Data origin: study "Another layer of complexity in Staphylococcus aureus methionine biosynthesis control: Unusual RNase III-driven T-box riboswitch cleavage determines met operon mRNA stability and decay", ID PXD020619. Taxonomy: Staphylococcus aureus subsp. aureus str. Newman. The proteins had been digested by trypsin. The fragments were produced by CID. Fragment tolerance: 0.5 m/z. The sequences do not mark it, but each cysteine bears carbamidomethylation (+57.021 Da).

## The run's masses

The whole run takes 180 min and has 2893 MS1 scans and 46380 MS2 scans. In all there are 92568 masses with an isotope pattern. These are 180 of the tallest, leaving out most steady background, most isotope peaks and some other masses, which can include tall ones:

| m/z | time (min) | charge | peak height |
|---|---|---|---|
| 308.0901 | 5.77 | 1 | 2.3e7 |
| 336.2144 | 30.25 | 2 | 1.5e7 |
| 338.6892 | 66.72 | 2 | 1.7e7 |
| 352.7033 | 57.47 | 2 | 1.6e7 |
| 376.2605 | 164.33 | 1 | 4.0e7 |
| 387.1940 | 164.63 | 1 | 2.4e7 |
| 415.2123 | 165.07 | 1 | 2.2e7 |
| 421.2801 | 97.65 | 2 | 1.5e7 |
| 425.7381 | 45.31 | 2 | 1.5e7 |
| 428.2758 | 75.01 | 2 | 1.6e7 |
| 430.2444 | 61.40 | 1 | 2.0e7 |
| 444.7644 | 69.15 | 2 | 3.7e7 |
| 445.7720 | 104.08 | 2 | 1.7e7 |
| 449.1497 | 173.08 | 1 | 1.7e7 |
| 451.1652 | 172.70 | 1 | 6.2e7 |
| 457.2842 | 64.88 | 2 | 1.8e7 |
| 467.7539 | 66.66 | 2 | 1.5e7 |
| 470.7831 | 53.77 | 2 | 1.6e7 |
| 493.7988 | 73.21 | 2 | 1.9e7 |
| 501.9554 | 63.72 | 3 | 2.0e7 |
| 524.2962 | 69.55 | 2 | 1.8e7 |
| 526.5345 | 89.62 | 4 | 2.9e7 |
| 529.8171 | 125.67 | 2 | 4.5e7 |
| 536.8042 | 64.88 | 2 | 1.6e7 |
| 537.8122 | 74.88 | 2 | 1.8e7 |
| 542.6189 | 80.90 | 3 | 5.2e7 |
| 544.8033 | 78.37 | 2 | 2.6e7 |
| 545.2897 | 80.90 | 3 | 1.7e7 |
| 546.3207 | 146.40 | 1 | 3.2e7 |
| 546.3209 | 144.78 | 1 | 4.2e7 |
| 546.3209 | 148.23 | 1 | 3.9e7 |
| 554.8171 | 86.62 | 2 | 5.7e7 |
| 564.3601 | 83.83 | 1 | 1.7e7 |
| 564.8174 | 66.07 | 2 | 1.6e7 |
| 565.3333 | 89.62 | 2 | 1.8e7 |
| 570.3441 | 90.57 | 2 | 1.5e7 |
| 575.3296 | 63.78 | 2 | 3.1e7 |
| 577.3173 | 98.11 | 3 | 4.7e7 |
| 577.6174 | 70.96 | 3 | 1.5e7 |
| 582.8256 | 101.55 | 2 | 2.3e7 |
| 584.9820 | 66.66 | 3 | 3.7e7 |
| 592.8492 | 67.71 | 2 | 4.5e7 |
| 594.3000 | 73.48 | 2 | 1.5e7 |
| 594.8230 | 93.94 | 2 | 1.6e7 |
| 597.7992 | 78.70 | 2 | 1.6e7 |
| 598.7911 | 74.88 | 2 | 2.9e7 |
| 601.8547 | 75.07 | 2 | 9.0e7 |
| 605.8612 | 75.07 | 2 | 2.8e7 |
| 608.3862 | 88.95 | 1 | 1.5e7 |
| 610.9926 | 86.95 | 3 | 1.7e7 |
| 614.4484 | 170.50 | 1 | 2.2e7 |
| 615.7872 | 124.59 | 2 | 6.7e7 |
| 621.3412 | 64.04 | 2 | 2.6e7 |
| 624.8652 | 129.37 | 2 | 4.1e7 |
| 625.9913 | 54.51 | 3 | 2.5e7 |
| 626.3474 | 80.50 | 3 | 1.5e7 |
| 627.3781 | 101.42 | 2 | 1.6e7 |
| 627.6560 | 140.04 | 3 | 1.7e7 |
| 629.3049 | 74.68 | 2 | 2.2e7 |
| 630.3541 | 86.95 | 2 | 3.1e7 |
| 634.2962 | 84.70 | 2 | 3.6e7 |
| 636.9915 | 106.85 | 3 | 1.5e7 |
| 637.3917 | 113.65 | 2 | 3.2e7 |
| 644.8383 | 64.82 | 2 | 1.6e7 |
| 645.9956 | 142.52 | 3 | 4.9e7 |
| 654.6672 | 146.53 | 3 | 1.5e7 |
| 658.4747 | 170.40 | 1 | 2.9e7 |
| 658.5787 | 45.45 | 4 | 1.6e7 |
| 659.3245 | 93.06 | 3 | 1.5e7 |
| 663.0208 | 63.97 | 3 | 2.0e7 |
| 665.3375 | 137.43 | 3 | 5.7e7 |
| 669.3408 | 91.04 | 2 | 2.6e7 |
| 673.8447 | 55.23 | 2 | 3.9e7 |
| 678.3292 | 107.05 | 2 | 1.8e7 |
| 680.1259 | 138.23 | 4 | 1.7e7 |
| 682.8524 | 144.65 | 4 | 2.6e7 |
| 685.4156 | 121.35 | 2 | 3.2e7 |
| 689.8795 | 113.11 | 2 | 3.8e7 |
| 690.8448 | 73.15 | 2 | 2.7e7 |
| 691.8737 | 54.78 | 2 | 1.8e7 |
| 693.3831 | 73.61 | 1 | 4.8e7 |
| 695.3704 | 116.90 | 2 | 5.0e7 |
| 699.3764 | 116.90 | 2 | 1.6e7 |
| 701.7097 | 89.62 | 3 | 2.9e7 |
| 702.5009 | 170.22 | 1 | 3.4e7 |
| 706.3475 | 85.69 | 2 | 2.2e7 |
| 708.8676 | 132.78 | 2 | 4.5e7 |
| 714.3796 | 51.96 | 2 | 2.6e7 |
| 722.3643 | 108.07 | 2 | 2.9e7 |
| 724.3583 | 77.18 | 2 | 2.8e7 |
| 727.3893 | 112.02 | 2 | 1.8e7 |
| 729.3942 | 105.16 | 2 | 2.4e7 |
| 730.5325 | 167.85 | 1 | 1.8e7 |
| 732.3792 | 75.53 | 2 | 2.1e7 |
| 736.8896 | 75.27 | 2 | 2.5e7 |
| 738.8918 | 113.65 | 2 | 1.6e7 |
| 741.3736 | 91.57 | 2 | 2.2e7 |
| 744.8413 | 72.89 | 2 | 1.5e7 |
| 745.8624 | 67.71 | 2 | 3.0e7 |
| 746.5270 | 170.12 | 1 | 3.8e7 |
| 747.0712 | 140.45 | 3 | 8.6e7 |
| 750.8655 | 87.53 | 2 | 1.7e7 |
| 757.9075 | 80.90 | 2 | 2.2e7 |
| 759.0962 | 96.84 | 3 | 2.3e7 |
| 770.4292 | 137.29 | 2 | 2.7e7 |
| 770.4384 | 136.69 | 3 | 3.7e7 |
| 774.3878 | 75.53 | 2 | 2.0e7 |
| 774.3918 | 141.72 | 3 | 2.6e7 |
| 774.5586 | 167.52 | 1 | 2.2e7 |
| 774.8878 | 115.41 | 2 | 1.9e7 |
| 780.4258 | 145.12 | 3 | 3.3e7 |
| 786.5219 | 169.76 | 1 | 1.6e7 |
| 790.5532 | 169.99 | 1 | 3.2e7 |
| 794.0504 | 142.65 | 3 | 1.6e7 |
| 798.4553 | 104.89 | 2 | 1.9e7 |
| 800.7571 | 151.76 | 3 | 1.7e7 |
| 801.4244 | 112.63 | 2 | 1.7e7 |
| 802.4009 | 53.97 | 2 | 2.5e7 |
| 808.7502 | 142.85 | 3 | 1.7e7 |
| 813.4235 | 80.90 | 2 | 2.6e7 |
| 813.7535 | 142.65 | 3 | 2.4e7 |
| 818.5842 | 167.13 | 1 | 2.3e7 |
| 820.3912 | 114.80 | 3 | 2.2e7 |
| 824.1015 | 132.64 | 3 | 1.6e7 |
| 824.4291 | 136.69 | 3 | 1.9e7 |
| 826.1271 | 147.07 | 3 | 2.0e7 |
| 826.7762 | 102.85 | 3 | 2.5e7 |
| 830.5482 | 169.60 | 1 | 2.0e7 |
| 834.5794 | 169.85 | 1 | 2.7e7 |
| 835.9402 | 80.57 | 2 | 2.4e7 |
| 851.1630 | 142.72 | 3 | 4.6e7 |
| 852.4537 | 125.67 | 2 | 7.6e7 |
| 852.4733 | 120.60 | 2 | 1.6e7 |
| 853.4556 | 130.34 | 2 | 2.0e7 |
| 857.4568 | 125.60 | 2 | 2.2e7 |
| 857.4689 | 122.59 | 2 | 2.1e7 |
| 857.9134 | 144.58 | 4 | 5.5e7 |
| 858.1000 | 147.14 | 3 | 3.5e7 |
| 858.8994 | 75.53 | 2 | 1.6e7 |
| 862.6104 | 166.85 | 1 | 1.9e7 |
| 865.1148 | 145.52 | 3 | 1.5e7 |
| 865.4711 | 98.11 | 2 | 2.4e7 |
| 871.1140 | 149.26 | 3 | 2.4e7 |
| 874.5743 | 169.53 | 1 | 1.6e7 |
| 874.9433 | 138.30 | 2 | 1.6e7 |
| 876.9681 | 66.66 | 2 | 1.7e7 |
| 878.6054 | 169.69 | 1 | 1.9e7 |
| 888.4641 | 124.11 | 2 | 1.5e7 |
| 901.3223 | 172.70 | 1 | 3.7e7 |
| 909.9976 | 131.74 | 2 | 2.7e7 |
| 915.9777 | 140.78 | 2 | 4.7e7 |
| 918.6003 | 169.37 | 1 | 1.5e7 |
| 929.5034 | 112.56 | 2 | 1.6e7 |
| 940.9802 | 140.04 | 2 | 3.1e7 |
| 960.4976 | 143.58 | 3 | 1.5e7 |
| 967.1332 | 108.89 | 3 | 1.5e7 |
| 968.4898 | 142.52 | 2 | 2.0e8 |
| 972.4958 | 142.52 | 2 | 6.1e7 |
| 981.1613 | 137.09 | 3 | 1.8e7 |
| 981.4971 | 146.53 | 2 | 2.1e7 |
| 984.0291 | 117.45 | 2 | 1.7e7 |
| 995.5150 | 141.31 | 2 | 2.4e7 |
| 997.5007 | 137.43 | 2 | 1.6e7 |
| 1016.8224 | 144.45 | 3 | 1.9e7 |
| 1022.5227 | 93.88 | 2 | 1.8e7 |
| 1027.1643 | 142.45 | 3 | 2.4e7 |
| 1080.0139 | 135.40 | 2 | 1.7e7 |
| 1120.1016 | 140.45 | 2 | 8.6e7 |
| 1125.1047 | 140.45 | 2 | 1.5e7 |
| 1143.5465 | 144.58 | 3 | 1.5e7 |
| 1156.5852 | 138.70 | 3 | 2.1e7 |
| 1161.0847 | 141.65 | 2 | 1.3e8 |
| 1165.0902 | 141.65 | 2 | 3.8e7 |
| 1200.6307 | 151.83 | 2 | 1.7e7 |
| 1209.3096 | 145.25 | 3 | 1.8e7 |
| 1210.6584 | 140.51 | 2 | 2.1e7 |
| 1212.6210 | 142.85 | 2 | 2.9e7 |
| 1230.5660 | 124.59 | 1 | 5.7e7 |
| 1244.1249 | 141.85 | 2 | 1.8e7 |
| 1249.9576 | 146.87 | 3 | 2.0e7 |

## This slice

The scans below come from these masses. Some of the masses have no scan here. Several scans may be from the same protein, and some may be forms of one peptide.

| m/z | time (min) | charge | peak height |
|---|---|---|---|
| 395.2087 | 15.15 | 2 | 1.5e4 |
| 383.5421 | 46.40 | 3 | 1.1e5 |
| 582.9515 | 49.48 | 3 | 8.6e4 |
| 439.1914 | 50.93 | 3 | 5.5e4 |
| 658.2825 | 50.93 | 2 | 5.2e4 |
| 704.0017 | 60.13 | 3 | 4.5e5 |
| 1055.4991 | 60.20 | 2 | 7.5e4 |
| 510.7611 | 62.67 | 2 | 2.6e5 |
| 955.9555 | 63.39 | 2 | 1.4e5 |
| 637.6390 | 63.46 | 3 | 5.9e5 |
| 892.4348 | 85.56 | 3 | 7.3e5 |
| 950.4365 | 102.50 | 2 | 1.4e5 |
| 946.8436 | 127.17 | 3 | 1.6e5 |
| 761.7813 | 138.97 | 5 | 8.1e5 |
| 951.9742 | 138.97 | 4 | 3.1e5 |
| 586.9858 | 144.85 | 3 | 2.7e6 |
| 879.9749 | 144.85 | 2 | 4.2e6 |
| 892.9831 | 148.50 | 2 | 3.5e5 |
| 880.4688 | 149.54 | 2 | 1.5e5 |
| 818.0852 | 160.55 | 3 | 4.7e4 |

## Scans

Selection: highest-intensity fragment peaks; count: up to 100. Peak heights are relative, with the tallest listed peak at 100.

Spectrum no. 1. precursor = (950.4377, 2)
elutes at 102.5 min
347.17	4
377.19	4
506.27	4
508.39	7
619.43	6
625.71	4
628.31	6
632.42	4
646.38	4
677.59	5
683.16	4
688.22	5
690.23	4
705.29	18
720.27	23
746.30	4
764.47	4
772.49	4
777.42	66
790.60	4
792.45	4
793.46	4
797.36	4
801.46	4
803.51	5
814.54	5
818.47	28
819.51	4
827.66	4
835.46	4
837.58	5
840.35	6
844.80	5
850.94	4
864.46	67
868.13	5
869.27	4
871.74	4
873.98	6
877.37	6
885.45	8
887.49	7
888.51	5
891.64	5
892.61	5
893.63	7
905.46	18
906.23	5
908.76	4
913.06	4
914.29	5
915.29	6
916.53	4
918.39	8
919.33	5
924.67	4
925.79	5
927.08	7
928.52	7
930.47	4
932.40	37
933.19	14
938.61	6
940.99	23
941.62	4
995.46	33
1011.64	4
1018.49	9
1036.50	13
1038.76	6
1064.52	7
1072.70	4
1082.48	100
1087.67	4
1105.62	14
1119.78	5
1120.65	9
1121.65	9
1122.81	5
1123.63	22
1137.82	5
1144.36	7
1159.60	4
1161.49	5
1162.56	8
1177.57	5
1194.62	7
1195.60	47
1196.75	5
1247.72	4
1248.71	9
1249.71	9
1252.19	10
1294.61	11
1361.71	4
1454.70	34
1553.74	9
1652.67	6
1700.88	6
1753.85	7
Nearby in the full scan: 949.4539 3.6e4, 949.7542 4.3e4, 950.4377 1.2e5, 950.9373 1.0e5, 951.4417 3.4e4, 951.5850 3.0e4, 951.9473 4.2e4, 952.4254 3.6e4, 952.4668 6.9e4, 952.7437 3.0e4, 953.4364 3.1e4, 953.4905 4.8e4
Peak identities: 377.19 is y3 +ETK; 508.39 is y4 +M; 720.27 is y6 +PD; 777.42 is y7 +G; 864.46 is y8 +S; 995.46 is y9 +M; 1082.48 is y10 +S; 1195.60 is y11 +I; 1294.61 is y12 +V; 1454.70 is y13 +C; 1553.74 is y14 +V; 1700.88 is y15 +F; 850.94 is y15(2+); 347.17 is b3 +AQF; 705.29 is b6 +VCV; 818.47 is b7 +I; 905.46 is b8 +S; 1036.50 is b9 +M; 1123.63 is b10 +S; 1652.67 is b15; 1753.85 is b16 +T; 1064.52 is y10-18; 1177.57 is y11-18; 801.46 is b7-17; 887.49 is b8-18; 1018.49 is b9-18; 1105.62 is b10-18; 1162.56 is b11-18; 819.51 is b7 isotope; 1196.75 is y11 isotope
Match: AQFVCVISMSGPDMETK
Posterior probability: 99%
Competing matches: none
From: dITP/XTP pyrophosphatase (SAV1152, P64309)

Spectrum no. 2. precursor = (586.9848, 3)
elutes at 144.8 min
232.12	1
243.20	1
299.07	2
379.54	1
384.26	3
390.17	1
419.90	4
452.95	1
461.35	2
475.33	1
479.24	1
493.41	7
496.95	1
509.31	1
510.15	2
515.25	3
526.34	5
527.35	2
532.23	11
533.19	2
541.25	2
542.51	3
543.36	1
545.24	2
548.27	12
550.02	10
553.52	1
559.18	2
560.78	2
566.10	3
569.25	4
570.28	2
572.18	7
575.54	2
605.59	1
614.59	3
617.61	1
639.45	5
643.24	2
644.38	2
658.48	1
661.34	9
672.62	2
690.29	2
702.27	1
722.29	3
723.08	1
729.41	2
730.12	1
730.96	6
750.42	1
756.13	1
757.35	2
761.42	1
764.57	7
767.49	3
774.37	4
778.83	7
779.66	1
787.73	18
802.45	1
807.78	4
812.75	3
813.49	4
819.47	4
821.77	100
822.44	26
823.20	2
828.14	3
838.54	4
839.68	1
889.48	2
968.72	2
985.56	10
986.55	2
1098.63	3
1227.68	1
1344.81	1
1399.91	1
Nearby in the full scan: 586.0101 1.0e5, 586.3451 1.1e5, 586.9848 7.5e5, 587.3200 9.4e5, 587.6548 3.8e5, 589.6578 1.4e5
Peak identities: 532.23 is y5; 661.34 is y6 +E; 774.37 is y7 +L; 461.35 is y8(2+) +F; 730.96 is y13(2+); 787.73 is y14(2+) +I; 299.07 is b3 +NAI; 526.34 is b5 +NL; 639.45 is b6 +L; 767.49 is b7 +Q; 838.54 is b8 +A; 419.90 is b8(2+); 985.56 is b9 +F; 493.41 is b9(2+); 1098.63 is b10 +L; 550.02 is b10(2+); 1227.68 is b11 +E; 614.59 is b11(2+); 764.57 is b14(2+) +GDK; 821.77 is b15(2+) +N; 515.25 is y5-17; 757.35 is y7-17; 527.35 is b5 isotope; 533.19 is y5 isotope; 839.68 is b8 isotope; 986.55 is b9 isotope
Match: NAINLLQAFLEGDKNV
Posterior probability: 99%
Competing matches: none
From: a variant or close relative of dITP/XTP pyrophosphatase (SAV1152, P64309)

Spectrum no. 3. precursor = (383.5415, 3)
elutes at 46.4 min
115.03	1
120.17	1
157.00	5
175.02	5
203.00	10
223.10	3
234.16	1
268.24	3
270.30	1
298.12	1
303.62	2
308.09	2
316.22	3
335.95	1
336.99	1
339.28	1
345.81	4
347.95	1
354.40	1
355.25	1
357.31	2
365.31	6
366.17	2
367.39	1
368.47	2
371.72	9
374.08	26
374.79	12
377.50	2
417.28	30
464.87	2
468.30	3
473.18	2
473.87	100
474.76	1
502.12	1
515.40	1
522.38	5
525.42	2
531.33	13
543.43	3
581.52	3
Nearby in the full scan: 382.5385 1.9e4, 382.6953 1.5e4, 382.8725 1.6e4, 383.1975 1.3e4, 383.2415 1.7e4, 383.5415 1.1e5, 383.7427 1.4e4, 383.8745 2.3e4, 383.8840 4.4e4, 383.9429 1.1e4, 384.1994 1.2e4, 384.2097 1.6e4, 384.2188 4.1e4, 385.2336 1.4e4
Peak identities: 374.08 is y6(2+); 417.28 is y7(2+) +S; 473.87 is y8(2+) +L; 531.33 is y9(2+) +D; 203.00 is b2 +SD; 316.22 is b3 +L
Match: SDLSMAQLRK
Posterior probability: 99%
Competing matches: none
From: Pyrroline-5-carboxylate reductase (proC, Q99TZ0)

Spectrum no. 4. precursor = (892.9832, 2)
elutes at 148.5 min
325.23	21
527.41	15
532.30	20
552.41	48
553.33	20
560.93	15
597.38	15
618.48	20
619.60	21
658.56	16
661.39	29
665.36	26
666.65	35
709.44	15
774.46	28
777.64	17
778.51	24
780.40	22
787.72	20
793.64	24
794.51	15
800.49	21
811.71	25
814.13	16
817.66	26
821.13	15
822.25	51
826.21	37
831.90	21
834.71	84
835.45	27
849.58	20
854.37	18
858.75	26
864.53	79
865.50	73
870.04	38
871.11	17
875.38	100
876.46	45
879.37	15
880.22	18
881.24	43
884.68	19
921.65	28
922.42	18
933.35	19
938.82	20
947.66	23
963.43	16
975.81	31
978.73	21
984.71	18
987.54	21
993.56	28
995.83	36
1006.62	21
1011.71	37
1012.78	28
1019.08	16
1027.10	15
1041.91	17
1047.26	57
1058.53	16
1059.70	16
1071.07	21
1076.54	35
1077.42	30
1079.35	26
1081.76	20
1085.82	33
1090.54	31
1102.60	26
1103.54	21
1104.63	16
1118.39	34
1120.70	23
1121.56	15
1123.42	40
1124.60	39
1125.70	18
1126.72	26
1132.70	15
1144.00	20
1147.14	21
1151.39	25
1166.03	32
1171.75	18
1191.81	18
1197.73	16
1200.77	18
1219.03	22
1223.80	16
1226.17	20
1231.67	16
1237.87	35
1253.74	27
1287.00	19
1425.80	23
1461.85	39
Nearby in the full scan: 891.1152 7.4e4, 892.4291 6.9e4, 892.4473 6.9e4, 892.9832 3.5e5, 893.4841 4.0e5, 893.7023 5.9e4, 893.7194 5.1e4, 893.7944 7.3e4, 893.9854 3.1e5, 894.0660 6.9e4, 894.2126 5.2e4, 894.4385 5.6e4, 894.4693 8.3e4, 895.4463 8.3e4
Relative to scan 2, this peptide measures about 26.02 Da heavier. Recurring here: scan 2's y5, y6, y7 and y14(2+). Shifted by that mass: that scan's b3 to 325.23, b5 to 552.41, b6 to 665.36, b7 to 793.64, b8 to 864.53.
Peak identities: 532.30 is y5; 661.39 is y6 +E; 774.46 is y7 +L; 921.65 is y8 +F; 1120.70 is y10 +QA; 560.93 is y10(2+); 787.72 is y14(2+); 325.23 is b3 +[Delta:H(2)C(2)]-NAI; 552.41 is b5 +NL; 665.36 is b6 +L; 793.64 is b7 +Q; 864.53 is b8 +A; 1011.71 is b9 +F; 1253.74 is b11 +LE; 1425.80 is b13 +GD; 834.71 is b15(2+) +KN; 1102.60 is y10-18; 993.56 is b9-18; 553.33 is b5 isotope; 794.51 is b7 isotope; 1012.78 is b9 isotope; 1103.54 is y10-18 isotope; 1121.56 is y10 isotope
Match: [Delta:H(2)C(2)]-NAINLLQAFLEGDKNV
Posterior probability: 90%
Competing matches: none
From: a variant or close relative of dITP/XTP pyrophosphatase (SAV1152, P64309)

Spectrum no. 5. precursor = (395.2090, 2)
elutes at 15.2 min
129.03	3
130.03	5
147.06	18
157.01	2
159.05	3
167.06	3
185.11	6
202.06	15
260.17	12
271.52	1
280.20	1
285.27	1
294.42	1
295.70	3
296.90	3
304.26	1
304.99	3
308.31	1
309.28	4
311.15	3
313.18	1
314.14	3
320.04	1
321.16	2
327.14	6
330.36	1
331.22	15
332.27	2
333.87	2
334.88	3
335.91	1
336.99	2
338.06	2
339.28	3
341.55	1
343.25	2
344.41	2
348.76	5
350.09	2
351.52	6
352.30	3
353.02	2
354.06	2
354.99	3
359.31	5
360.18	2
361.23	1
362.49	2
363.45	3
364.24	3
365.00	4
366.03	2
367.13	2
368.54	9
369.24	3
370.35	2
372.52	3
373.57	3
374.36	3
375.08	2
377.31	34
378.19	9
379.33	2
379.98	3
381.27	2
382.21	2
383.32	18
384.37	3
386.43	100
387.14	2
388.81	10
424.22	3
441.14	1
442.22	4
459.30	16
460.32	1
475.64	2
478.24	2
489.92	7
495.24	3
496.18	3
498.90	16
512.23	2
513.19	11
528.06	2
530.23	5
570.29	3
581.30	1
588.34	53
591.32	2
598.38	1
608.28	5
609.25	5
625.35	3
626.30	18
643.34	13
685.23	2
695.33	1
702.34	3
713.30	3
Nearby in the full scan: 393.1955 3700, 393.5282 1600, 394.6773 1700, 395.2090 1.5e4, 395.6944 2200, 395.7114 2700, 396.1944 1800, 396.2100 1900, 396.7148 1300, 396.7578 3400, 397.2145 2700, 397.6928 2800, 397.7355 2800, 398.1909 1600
Peak identities: 147.06 is y1 +K; 260.17 is y2 +L; 459.30 is y4 +QA; 588.34 is y5 +E; 702.34 is y6 +N; 202.06 is b2 +SN; 530.23 is b5 +EQA; 643.34 is b6 +L; 570.29 is y5-18; 185.11 is b2-17; 512.23 is b5-18; 513.19 is b5-17; 625.35 is b6-18; 626.30 is b6-17; 331.22 is y3 or b3; 386.43 is prec-18(2+); 460.32 is y4 isotope
Match: SNEQALK
Posterior probability: 99%
Competing matches: none
From: Pyrroline-5-carboxylate reductase (proC, Q99TZ0)

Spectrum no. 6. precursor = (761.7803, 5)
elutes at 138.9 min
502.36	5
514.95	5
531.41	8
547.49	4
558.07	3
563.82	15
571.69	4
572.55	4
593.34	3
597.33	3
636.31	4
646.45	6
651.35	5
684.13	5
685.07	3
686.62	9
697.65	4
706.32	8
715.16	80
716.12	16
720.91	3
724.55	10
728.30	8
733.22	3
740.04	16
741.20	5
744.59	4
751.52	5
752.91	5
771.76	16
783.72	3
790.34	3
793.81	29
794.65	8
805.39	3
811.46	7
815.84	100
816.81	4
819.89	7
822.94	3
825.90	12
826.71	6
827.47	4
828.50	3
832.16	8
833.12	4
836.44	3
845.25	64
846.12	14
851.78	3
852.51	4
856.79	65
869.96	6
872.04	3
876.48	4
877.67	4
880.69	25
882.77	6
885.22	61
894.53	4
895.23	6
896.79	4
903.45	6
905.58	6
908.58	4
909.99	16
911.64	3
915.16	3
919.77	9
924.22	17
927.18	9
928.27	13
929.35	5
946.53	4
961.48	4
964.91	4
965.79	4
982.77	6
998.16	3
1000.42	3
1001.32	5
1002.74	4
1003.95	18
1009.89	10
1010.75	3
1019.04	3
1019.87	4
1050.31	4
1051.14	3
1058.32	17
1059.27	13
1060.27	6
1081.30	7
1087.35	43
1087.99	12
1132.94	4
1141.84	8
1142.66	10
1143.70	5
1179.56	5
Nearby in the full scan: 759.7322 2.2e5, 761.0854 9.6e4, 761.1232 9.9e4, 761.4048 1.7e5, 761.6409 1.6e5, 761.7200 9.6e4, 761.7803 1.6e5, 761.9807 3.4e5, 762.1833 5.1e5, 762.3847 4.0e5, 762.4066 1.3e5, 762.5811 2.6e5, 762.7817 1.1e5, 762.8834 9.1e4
Peak identities: 531.41 is y5; 646.45 is y6 +D; 1142.66 is y10; 686.62 is y12(2+) +TK; 715.16 is y13(2+) +G; 845.25 is y15(2+) +FL; 832.16 is y22(3+); 1087.35 is y29(3+); 928.27 is b17(2+); 1009.89 is b18(2+) +Y; 1143.70 is y10 isotope
Match: LGVNYSYDDATLLKDADYVFLGTKPHDFDALATR
Posterior probability: 99%
Competing matches: none
From: Pyrroline-5-carboxylate reductase (proC, Q99TZ0)

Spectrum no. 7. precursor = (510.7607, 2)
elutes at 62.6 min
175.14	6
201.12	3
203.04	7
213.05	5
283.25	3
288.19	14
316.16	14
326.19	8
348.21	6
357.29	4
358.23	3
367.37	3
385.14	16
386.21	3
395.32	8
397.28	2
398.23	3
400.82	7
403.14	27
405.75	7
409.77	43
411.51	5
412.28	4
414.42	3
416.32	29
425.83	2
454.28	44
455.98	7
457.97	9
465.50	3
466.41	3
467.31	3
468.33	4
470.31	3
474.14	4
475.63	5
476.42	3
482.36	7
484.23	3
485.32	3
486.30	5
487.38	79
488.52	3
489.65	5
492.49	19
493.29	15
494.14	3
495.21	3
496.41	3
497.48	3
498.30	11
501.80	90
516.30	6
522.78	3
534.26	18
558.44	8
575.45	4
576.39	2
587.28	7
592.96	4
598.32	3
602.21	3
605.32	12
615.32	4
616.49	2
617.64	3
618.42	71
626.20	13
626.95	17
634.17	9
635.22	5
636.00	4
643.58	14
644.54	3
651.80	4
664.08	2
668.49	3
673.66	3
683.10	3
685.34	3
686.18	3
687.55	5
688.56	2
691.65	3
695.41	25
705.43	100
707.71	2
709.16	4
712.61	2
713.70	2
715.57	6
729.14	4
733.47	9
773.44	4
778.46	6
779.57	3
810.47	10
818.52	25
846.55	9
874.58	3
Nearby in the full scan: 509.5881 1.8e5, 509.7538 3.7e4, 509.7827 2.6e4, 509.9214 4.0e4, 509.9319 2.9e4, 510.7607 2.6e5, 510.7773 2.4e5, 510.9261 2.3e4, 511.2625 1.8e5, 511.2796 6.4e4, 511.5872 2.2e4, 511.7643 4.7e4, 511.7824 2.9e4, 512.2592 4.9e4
Against scan 3, this peptide measures about 128.10 Da lighter. Recurring here: scan 3's b2 and b3. Moved by the same mass, divided by the ion's charge: scan 3's y8(2+) to 409.77 (y7(2+) here).
Peak identities: 416.32 is y3 +QLR; 487.38 is y4 +A; 618.42 is y5 +M; 705.43 is y6 +S; 818.52 is y7 +L; 409.77 is y7(2+); 203.04 is b2 +SD; 316.16 is b3 +L; 403.14 is b4 +S; 534.26 is b5 +M; 605.32 is b6 +A; 733.47 is b7 +Q; 846.55 is b8 +L; 470.31 is y4-17; 385.14 is b4-18; 516.30 is b5-18; 587.28 is b6-18; 288.19 is a3 or y2; 501.80 is prec-18(2+); 386.21 is b4-18 isotope; 488.52 is y4 isotope
Match: SDLSMAQLR
Posterior probability: 99%
Competing matches: none
From: Pyrroline-5-carboxylate reductase (proC, Q99TZ0)

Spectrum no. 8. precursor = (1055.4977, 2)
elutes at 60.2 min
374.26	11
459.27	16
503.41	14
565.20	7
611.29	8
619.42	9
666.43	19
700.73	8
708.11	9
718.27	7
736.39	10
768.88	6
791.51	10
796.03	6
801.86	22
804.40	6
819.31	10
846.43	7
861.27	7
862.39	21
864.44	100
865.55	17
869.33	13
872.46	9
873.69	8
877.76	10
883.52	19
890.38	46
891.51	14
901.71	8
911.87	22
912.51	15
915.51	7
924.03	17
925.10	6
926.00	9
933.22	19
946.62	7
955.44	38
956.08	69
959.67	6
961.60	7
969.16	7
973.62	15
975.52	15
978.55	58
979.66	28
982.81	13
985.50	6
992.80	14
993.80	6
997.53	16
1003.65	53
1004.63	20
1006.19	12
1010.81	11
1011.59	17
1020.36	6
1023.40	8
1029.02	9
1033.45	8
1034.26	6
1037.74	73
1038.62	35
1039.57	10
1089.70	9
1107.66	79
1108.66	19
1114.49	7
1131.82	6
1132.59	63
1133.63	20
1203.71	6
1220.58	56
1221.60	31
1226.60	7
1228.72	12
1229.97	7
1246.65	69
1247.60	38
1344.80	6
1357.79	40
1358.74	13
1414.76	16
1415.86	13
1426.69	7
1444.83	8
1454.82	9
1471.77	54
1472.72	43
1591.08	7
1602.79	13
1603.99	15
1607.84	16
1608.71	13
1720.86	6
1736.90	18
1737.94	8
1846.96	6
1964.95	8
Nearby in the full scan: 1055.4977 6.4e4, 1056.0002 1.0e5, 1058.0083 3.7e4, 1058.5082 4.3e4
Peak identities: 374.26 is y3 +QVK; 503.41 is y4 +E; 666.43 is y5 +Y; 864.44 is y7 +PT; 978.55 is y8 +N; 1107.66 is y9 +E; 1220.58 is y10 +I; 1357.79 is y11 +H; 1414.76 is y12 +G; 708.11 is y12(2+); 1471.77 is y13 +G; 1602.79 is y14 +M; 801.86 is y14(2+); 883.52 is y15(2+) +Y; 955.44 is y17(2+) +SG; 1006.19 is y18(2+) +T; 890.38 is b9; 1003.65 is b10 +I; 1132.59 is b11 +E; 1246.65 is b12 +N; 1444.83 is b14 +PT; 1607.84 is b15 +Y; 804.40 is b15(2+); 1736.90 is b16 +E; 933.22 is b17(2+) +Q; 846.43 is y7-18; 961.60 is y8-17; 1203.71 is y10-17; 1454.82 is y13-17; 946.62 is y17-18(2+); 872.46 is b9-18; 985.50 is b10-18; 1114.49 is b11-18; 1228.72 is b12-18; 1426.69 is b14-18; 1846.96 is b17-18; 611.29 is a6; 975.52 is a10; 736.39 is y13(2+) or b8-17; 865.55 is y7 isotope; 891.51 is b9 isotope; 979.66 is y8 isotope; 1004.63 is b10 isotope; 1108.66 is y9 isotope; 1133.63 is b11 isotope; 1221.60 is y10 isotope; 1247.60 is b12 isotope; 1358.74 is y11 isotope; 1415.86 is y12 isotope; 1472.72 is y13 isotope; 1608.71 is b15 isotope; 1737.94 is b16 isotope
Match: VTSGYMGGHIENPTYEQVK
Posterior probability: 99%
Competing matches: none
From: Peptide methionine sulfoxide reductase MsrA 1 (msrA1, P0A081)

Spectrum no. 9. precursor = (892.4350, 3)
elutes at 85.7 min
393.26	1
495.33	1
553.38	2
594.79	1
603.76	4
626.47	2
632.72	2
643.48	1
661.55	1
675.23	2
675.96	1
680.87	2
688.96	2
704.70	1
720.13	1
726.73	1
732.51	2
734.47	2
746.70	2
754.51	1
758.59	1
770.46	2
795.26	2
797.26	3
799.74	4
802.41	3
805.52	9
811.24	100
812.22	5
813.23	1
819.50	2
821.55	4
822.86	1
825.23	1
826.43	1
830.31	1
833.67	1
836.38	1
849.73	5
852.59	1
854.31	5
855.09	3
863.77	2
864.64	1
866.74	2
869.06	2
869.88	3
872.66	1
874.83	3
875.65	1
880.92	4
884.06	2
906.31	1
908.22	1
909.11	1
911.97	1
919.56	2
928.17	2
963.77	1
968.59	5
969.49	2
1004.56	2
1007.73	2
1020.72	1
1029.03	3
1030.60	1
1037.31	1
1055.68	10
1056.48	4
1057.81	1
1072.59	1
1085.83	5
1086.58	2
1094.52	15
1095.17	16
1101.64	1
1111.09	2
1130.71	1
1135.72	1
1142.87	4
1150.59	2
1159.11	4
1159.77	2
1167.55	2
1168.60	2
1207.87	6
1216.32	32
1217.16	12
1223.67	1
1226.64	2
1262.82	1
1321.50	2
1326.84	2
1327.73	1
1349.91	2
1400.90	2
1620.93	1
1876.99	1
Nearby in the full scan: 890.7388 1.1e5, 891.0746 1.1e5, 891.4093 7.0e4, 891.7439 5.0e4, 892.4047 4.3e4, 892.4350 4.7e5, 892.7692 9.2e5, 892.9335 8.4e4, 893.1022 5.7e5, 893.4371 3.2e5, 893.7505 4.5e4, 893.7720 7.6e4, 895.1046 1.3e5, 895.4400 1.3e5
Peak identities: 821.55 is y7; 968.59 is y8 +F; 1055.68 is y9 +S; 1168.60 is y10 +I; 1216.32 is y23(2+); 811.24 is b16(2+); 1085.83 is b21(2+); 805.52 is y23-18(3+) or y23-17(3+); 969.49 is y8 isotope
Match: IMPNTNAQVGHSVTGISFSNNFDPK
Posterior probability: 99%
Competing matches: none
From: Pyrroline-5-carboxylate reductase (proC, Q99TZ0)

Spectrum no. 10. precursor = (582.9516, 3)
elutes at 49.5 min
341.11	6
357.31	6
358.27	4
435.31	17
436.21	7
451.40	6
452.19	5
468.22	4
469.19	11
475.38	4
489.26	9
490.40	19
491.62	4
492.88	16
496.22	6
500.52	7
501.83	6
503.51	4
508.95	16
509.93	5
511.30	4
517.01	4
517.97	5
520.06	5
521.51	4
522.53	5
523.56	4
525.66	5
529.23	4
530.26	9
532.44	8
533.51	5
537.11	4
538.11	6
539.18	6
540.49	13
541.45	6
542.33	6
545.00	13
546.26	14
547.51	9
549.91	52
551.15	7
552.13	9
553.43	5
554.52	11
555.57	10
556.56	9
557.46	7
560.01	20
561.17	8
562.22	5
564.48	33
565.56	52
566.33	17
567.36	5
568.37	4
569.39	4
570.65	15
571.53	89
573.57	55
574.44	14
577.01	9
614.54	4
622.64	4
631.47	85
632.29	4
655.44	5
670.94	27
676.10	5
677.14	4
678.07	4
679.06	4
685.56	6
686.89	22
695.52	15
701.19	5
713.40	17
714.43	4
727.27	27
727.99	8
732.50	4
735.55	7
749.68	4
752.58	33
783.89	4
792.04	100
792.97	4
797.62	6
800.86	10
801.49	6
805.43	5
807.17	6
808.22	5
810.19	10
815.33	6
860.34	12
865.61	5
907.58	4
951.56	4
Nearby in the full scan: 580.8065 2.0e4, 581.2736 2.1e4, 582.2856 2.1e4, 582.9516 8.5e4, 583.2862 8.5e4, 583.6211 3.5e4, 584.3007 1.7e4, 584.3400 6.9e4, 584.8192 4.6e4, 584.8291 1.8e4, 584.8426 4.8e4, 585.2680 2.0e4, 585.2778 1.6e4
Peak identities: 713.40 is y6; 435.31 is y7(2+) +R; 492.88 is y8(2+) +D; 549.91 is y9(2+) +N; 631.47 is y10(2+) +Y; 695.52 is y11(2+) +Q; 752.58 is y12(2+) +N; 810.19 is y13(2+) +D; 469.19 is b4-17; 860.34 is b7-18; 508.95 is b8-18(2+); 670.94 is b11-18(2+); 792.04 is b13-18(2+); 800.86 is b13(2+) or y13-18(2+); 577.01 is prec-18(3+); 714.43 is y6 isotope
Match: QDNQYNDRPLNIEK
Posterior probability: 99%
Competing matches: none
From: Mannose-6-phosphate isomerase (manA1, A0A0H3K9U0)

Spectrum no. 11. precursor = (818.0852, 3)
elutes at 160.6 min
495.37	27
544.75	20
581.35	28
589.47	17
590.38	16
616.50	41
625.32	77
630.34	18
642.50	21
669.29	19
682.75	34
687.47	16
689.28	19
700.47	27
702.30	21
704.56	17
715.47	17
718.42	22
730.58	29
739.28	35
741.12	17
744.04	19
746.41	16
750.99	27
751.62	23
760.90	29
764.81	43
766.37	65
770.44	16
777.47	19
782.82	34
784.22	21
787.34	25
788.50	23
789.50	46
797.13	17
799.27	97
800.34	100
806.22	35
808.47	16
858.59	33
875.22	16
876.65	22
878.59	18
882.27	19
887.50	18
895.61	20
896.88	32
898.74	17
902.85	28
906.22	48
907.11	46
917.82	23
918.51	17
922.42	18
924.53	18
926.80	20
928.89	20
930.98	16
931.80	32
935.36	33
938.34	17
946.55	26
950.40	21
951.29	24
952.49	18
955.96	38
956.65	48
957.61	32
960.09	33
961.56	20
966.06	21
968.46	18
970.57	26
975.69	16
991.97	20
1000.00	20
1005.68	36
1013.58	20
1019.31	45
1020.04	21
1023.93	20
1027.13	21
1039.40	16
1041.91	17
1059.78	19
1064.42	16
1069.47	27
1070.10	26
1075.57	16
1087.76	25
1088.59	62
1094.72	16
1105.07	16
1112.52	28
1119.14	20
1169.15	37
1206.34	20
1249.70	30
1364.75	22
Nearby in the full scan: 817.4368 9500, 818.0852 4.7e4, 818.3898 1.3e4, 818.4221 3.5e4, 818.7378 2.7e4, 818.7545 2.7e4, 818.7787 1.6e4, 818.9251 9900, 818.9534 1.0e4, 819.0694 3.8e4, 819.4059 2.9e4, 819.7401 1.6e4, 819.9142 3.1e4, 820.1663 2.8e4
Peak identities: 581.35 is y4; 766.37 is y6 +GQ; 924.53 is y8 +TG; 1039.40 is y9 +D; 1249.70 is y11 +PL; 625.32 is y11(2+); 1364.75 is y12 +D; 682.75 is y12(2+); 739.28 is y13(2+) +I; 906.22 is y16(2+) +FSV; 495.37 is b4; 642.50 is b5 +F; 789.50 is b6 +F; 876.65 is b7 +S; 975.69 is b8 +V; 1088.59 is b9 +I; 764.81 is b13(2+)
Match: [Delta:H(2)C(2)]-LLEIFFSVIDPLDTGGQYQDR
Posterior probability: 85%
Competing matches: none
From: Peptide methionine sulfoxide reductase MsrA 1 (msrA1, P0A081)

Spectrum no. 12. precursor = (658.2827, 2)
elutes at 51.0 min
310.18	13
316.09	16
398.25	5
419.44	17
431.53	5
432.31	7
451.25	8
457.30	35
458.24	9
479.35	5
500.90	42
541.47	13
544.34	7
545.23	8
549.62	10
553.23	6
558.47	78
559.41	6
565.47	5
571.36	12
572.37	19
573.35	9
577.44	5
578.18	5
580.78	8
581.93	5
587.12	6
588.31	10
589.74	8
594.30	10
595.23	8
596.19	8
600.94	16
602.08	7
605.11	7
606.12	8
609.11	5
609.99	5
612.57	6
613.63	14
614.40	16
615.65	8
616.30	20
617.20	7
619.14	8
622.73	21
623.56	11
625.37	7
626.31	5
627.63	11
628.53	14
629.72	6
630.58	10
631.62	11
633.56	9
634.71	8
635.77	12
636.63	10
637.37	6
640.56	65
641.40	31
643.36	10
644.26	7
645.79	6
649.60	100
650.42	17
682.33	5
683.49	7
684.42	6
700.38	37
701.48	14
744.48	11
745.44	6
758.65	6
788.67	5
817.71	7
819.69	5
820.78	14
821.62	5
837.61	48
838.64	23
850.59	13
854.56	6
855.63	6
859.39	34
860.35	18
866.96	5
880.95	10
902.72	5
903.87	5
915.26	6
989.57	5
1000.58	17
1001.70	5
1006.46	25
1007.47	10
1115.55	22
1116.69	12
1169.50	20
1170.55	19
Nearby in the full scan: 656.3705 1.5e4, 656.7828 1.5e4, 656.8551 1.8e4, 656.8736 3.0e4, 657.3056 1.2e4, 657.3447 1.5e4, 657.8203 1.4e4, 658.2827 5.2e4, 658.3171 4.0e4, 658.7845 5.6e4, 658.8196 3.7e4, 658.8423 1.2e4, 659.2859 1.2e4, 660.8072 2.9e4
Peak identities: 310.18 is y2 +YK; 457.30 is y3 +F; 572.37 is y4 +D; 700.38 is y5 +Q; 837.61 is y6 +H; 419.44 is y6(2+); 1000.58 is y7 +Y; 500.90 is y7(2+); 1115.55 is y8 +D; 558.47 is y8(2+); 316.09 is b3 +AED; 479.35 is b4 +Y; 616.30 is b5 +H; 744.48 is b6 +Q; 859.39 is b7 +D; 1006.46 is b8 +F; 1169.50 is b9 +Y; 682.33 is y5-18; 451.25 is a4; 588.31 is a5; 649.60 is prec-18(2+); 458.24 is y3 isotope; 573.35 is y4 isotope; 617.20 is b5 isotope; 701.48 is y5 isotope; 745.44 is b6 isotope; 838.64 is y6 isotope; 860.35 is b7 isotope; 1001.70 is y7 isotope; 1007.47 is b8 isotope; 1116.69 is y8 isotope
Match: AEDYHQDFYK
Posterior probability: 99%
Competing matches: none
From: Peptide methionine sulfoxide reductase MsrA 1 (msrA1, P0A081)

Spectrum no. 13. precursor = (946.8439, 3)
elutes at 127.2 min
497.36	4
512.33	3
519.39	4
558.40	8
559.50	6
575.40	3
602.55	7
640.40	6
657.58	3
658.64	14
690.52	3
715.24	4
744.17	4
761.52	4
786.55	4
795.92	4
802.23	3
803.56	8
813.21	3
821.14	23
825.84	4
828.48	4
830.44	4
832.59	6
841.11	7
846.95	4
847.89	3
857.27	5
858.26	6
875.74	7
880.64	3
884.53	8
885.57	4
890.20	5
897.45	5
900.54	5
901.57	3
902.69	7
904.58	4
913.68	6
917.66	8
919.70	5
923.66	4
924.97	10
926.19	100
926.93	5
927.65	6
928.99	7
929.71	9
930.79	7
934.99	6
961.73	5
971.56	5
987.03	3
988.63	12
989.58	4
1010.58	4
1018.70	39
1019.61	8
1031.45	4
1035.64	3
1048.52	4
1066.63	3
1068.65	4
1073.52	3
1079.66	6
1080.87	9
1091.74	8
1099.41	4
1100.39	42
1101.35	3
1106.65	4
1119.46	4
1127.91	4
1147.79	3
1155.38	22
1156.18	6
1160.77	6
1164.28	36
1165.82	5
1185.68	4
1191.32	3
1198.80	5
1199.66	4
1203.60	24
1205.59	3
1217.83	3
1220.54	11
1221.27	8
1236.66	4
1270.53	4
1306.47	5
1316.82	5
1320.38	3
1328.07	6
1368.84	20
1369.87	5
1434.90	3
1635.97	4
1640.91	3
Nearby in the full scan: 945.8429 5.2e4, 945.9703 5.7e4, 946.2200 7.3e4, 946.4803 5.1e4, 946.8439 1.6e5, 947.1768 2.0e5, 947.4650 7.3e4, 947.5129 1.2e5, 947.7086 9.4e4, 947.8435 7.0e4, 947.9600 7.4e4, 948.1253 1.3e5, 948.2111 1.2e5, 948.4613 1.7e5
Peak identities: 761.52 is y6; 1106.65 is y9 +ESE; 1203.60 is y10 +P; 1316.82 is y11 +L; 1640.91 is y14 +PNI; 821.14 is y14(2+); 926.19 is y16(2+) +PL; 1018.70 is y18(2+) +NA; 1100.39 is y19(2+) +Y; 1164.28 is y20(2+) +Q; 1220.54 is y21(2+) +I; 512.33 is b5; 640.40 is b6 +Q; 803.56 is b7 +Y; 917.66 is b8 +N; 988.63 is b9 +A; 1198.80 is b11 +PL; 1635.97 is b15; 1155.38 is y20-18(2+); 989.58 is b9 isotope; 1199.66 is b11 isotope
Match: ALDVIQYNAPLPNILPESEIIENHK[Label:13C(6)15N(2)]
Posterior probability: 99%
Competing matches: none
From: Mannose-6-phosphate isomerase (manA1, A0A0H3K9U0)

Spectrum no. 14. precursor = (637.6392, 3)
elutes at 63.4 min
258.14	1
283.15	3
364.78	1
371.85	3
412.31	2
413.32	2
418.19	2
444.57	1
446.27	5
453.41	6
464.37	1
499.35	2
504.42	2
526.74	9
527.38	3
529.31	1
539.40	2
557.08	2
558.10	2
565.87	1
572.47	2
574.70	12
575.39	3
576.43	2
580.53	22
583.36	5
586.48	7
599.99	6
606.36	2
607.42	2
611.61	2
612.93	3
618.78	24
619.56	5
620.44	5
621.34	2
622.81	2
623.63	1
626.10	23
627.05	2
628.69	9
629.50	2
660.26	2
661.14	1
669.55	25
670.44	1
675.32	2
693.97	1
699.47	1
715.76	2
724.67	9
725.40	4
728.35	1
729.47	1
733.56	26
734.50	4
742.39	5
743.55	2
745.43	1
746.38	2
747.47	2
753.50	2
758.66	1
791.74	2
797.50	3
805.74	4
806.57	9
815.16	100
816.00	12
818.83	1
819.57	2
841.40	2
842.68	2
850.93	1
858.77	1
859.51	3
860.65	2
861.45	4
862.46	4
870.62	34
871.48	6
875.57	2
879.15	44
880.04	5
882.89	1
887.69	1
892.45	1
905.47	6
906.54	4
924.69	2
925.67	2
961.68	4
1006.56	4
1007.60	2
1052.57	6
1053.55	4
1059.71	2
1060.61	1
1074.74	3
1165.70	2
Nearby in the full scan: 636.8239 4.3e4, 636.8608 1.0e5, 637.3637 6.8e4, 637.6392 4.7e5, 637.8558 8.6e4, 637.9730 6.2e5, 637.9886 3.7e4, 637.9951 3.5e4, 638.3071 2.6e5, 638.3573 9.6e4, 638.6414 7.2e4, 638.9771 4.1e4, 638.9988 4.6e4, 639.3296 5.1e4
Peak identities: 527.38 is y4; 742.39 is y6 +TN; 371.85 is y6(2+); 905.47 is y7 +Y; 453.41 is y7(2+); 1052.57 is y8 +F; 526.74 is y8(2+); 1165.70 is y9 +I; 583.36 is y9(2+); 669.55 is y11(2+) +TA; 733.56 is y12(2+) +Q; 815.16 is y13(2+) +Y; 879.15 is y14(2+) +Q; 283.15 is b3 +GPQ; 446.27 is b4 +Y; 746.38 is b7 +QTA; 859.51 is b8 +I; 1006.56 is b9 +F; 725.40 is y6-17; 724.67 is y12-18(2+); 580.53 is y14-18(3+); 574.70 is y9-18(2+) or y9-17(2+); 618.78 is y10(2+) or y15(3+); 743.55 is y6 isotope; 860.65 is b8 isotope; 906.54 is y7 isotope; 1007.60 is b9 isotope; 1053.55 is y8 isotope
Match: GPQYQTAIFYTNDHQK
Posterior probability: 99%
Competing matches: none
From: Peptide methionine sulfoxide reductase MsrA 1 (msrA1, P0A081)

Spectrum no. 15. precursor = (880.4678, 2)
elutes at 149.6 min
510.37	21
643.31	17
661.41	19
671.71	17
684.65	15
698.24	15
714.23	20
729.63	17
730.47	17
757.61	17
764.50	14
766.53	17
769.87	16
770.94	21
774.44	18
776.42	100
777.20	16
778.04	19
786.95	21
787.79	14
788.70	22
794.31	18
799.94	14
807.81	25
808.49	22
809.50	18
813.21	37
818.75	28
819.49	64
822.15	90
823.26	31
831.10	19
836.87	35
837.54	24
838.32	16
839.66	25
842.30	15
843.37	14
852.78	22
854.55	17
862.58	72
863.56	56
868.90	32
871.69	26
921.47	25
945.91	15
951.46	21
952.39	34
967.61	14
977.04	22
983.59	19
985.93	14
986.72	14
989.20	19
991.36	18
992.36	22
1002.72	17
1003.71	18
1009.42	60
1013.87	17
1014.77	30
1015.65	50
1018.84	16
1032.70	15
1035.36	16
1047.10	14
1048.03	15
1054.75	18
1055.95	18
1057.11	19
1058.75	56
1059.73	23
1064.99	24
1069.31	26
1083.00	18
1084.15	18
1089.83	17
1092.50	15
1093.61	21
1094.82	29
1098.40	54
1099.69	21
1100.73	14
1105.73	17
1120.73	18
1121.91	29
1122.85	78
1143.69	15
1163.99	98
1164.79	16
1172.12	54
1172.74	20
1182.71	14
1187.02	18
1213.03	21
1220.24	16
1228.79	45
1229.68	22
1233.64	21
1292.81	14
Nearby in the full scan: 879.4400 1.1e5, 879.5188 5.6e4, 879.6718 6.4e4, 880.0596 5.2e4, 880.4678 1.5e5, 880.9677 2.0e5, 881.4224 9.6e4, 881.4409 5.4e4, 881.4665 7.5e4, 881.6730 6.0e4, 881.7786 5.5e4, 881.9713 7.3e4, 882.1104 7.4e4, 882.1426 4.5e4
Peak identities: none made
Match: no reliable match

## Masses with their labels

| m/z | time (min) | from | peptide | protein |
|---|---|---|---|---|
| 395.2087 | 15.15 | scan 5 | SNEQALK | proC |
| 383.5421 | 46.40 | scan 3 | SDLSMAQLRK | proC |
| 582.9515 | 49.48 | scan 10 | QDNQYNDRPLNIEK | manA1 |
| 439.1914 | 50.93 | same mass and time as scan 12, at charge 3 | AEDYHQDFYK | msrA1 |
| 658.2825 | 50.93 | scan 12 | AEDYHQDFYK | msrA1 |
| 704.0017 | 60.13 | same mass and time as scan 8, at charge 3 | VTSGYMGGHIENPTYEQVK | msrA1 |
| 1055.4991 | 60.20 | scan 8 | VTSGYMGGHIENPTYEQVK | msrA1 |
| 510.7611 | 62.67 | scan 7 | SDLSMAQLR | proC |
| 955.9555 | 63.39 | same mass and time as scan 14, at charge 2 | GPQYQTAIFYTNDHQK | msrA1 |
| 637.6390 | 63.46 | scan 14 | GPQYQTAIFYTNDHQK | msrA1 |
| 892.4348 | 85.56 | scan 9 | IMPNTNAQVGHSVTGISFSNNFDPK | proC |
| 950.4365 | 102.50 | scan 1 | AQFVCVISMSGPDMETK | SAV1152 |
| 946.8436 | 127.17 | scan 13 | ALDVIQYNAPLPNILPESEIIENHK[Label:13C(6)15N(2)] | manA1 |
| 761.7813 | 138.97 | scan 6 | LGVNYSYDDATLLKDADYVFLGTKPHDFDALATR | proC |
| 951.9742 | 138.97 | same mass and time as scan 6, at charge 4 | LGVNYSYDDATLLKDADYVFLGTKPHDFDALATR | proC |
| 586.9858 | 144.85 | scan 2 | NAINLLQAFLEGDKNV | a variant or close relative of SAV1152 |
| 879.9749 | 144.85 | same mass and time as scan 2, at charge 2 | NAINLLQAFLEGDKNV | a variant or close relative of SAV1152 |
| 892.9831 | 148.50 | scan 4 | [Delta:H(2)C(2)]-NAINLLQAFLEGDKNV | a variant or close relative of SAV1152 |
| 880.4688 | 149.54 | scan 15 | unknown | - |
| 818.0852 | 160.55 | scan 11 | [Delta:H(2)C(2)]-LLEIFFSVIDPLDTGGQYQDR | msrA1 |

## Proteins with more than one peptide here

- Scans 1, 2 and 4: 2 peptides of dITP/XTP pyrophosphatase (SAV1152, P64309) or of its close relatives.
- Scans 3, 5, 6, 7 and 9: 5 peptides of Pyrroline-5-carboxylate reductase (proC, Q99TZ0). These scans cover residues 36-42, 48-81, 117-141 and 217-226 of its 271 residues.
- Scans 8, 11, 12 and 14: 4 peptides of Peptide methionine sulfoxide reductase MsrA 1 (msrA1, P0A081). These scans cover residues 29-47, 71-107 and 140-149 of its 169 residues.
- Scans 10 and 13: 2 peptides of Mannose-6-phosphate isomerase (manA1, A0A0H3K9U0). These scans cover residues 196-234 of its 312 residues.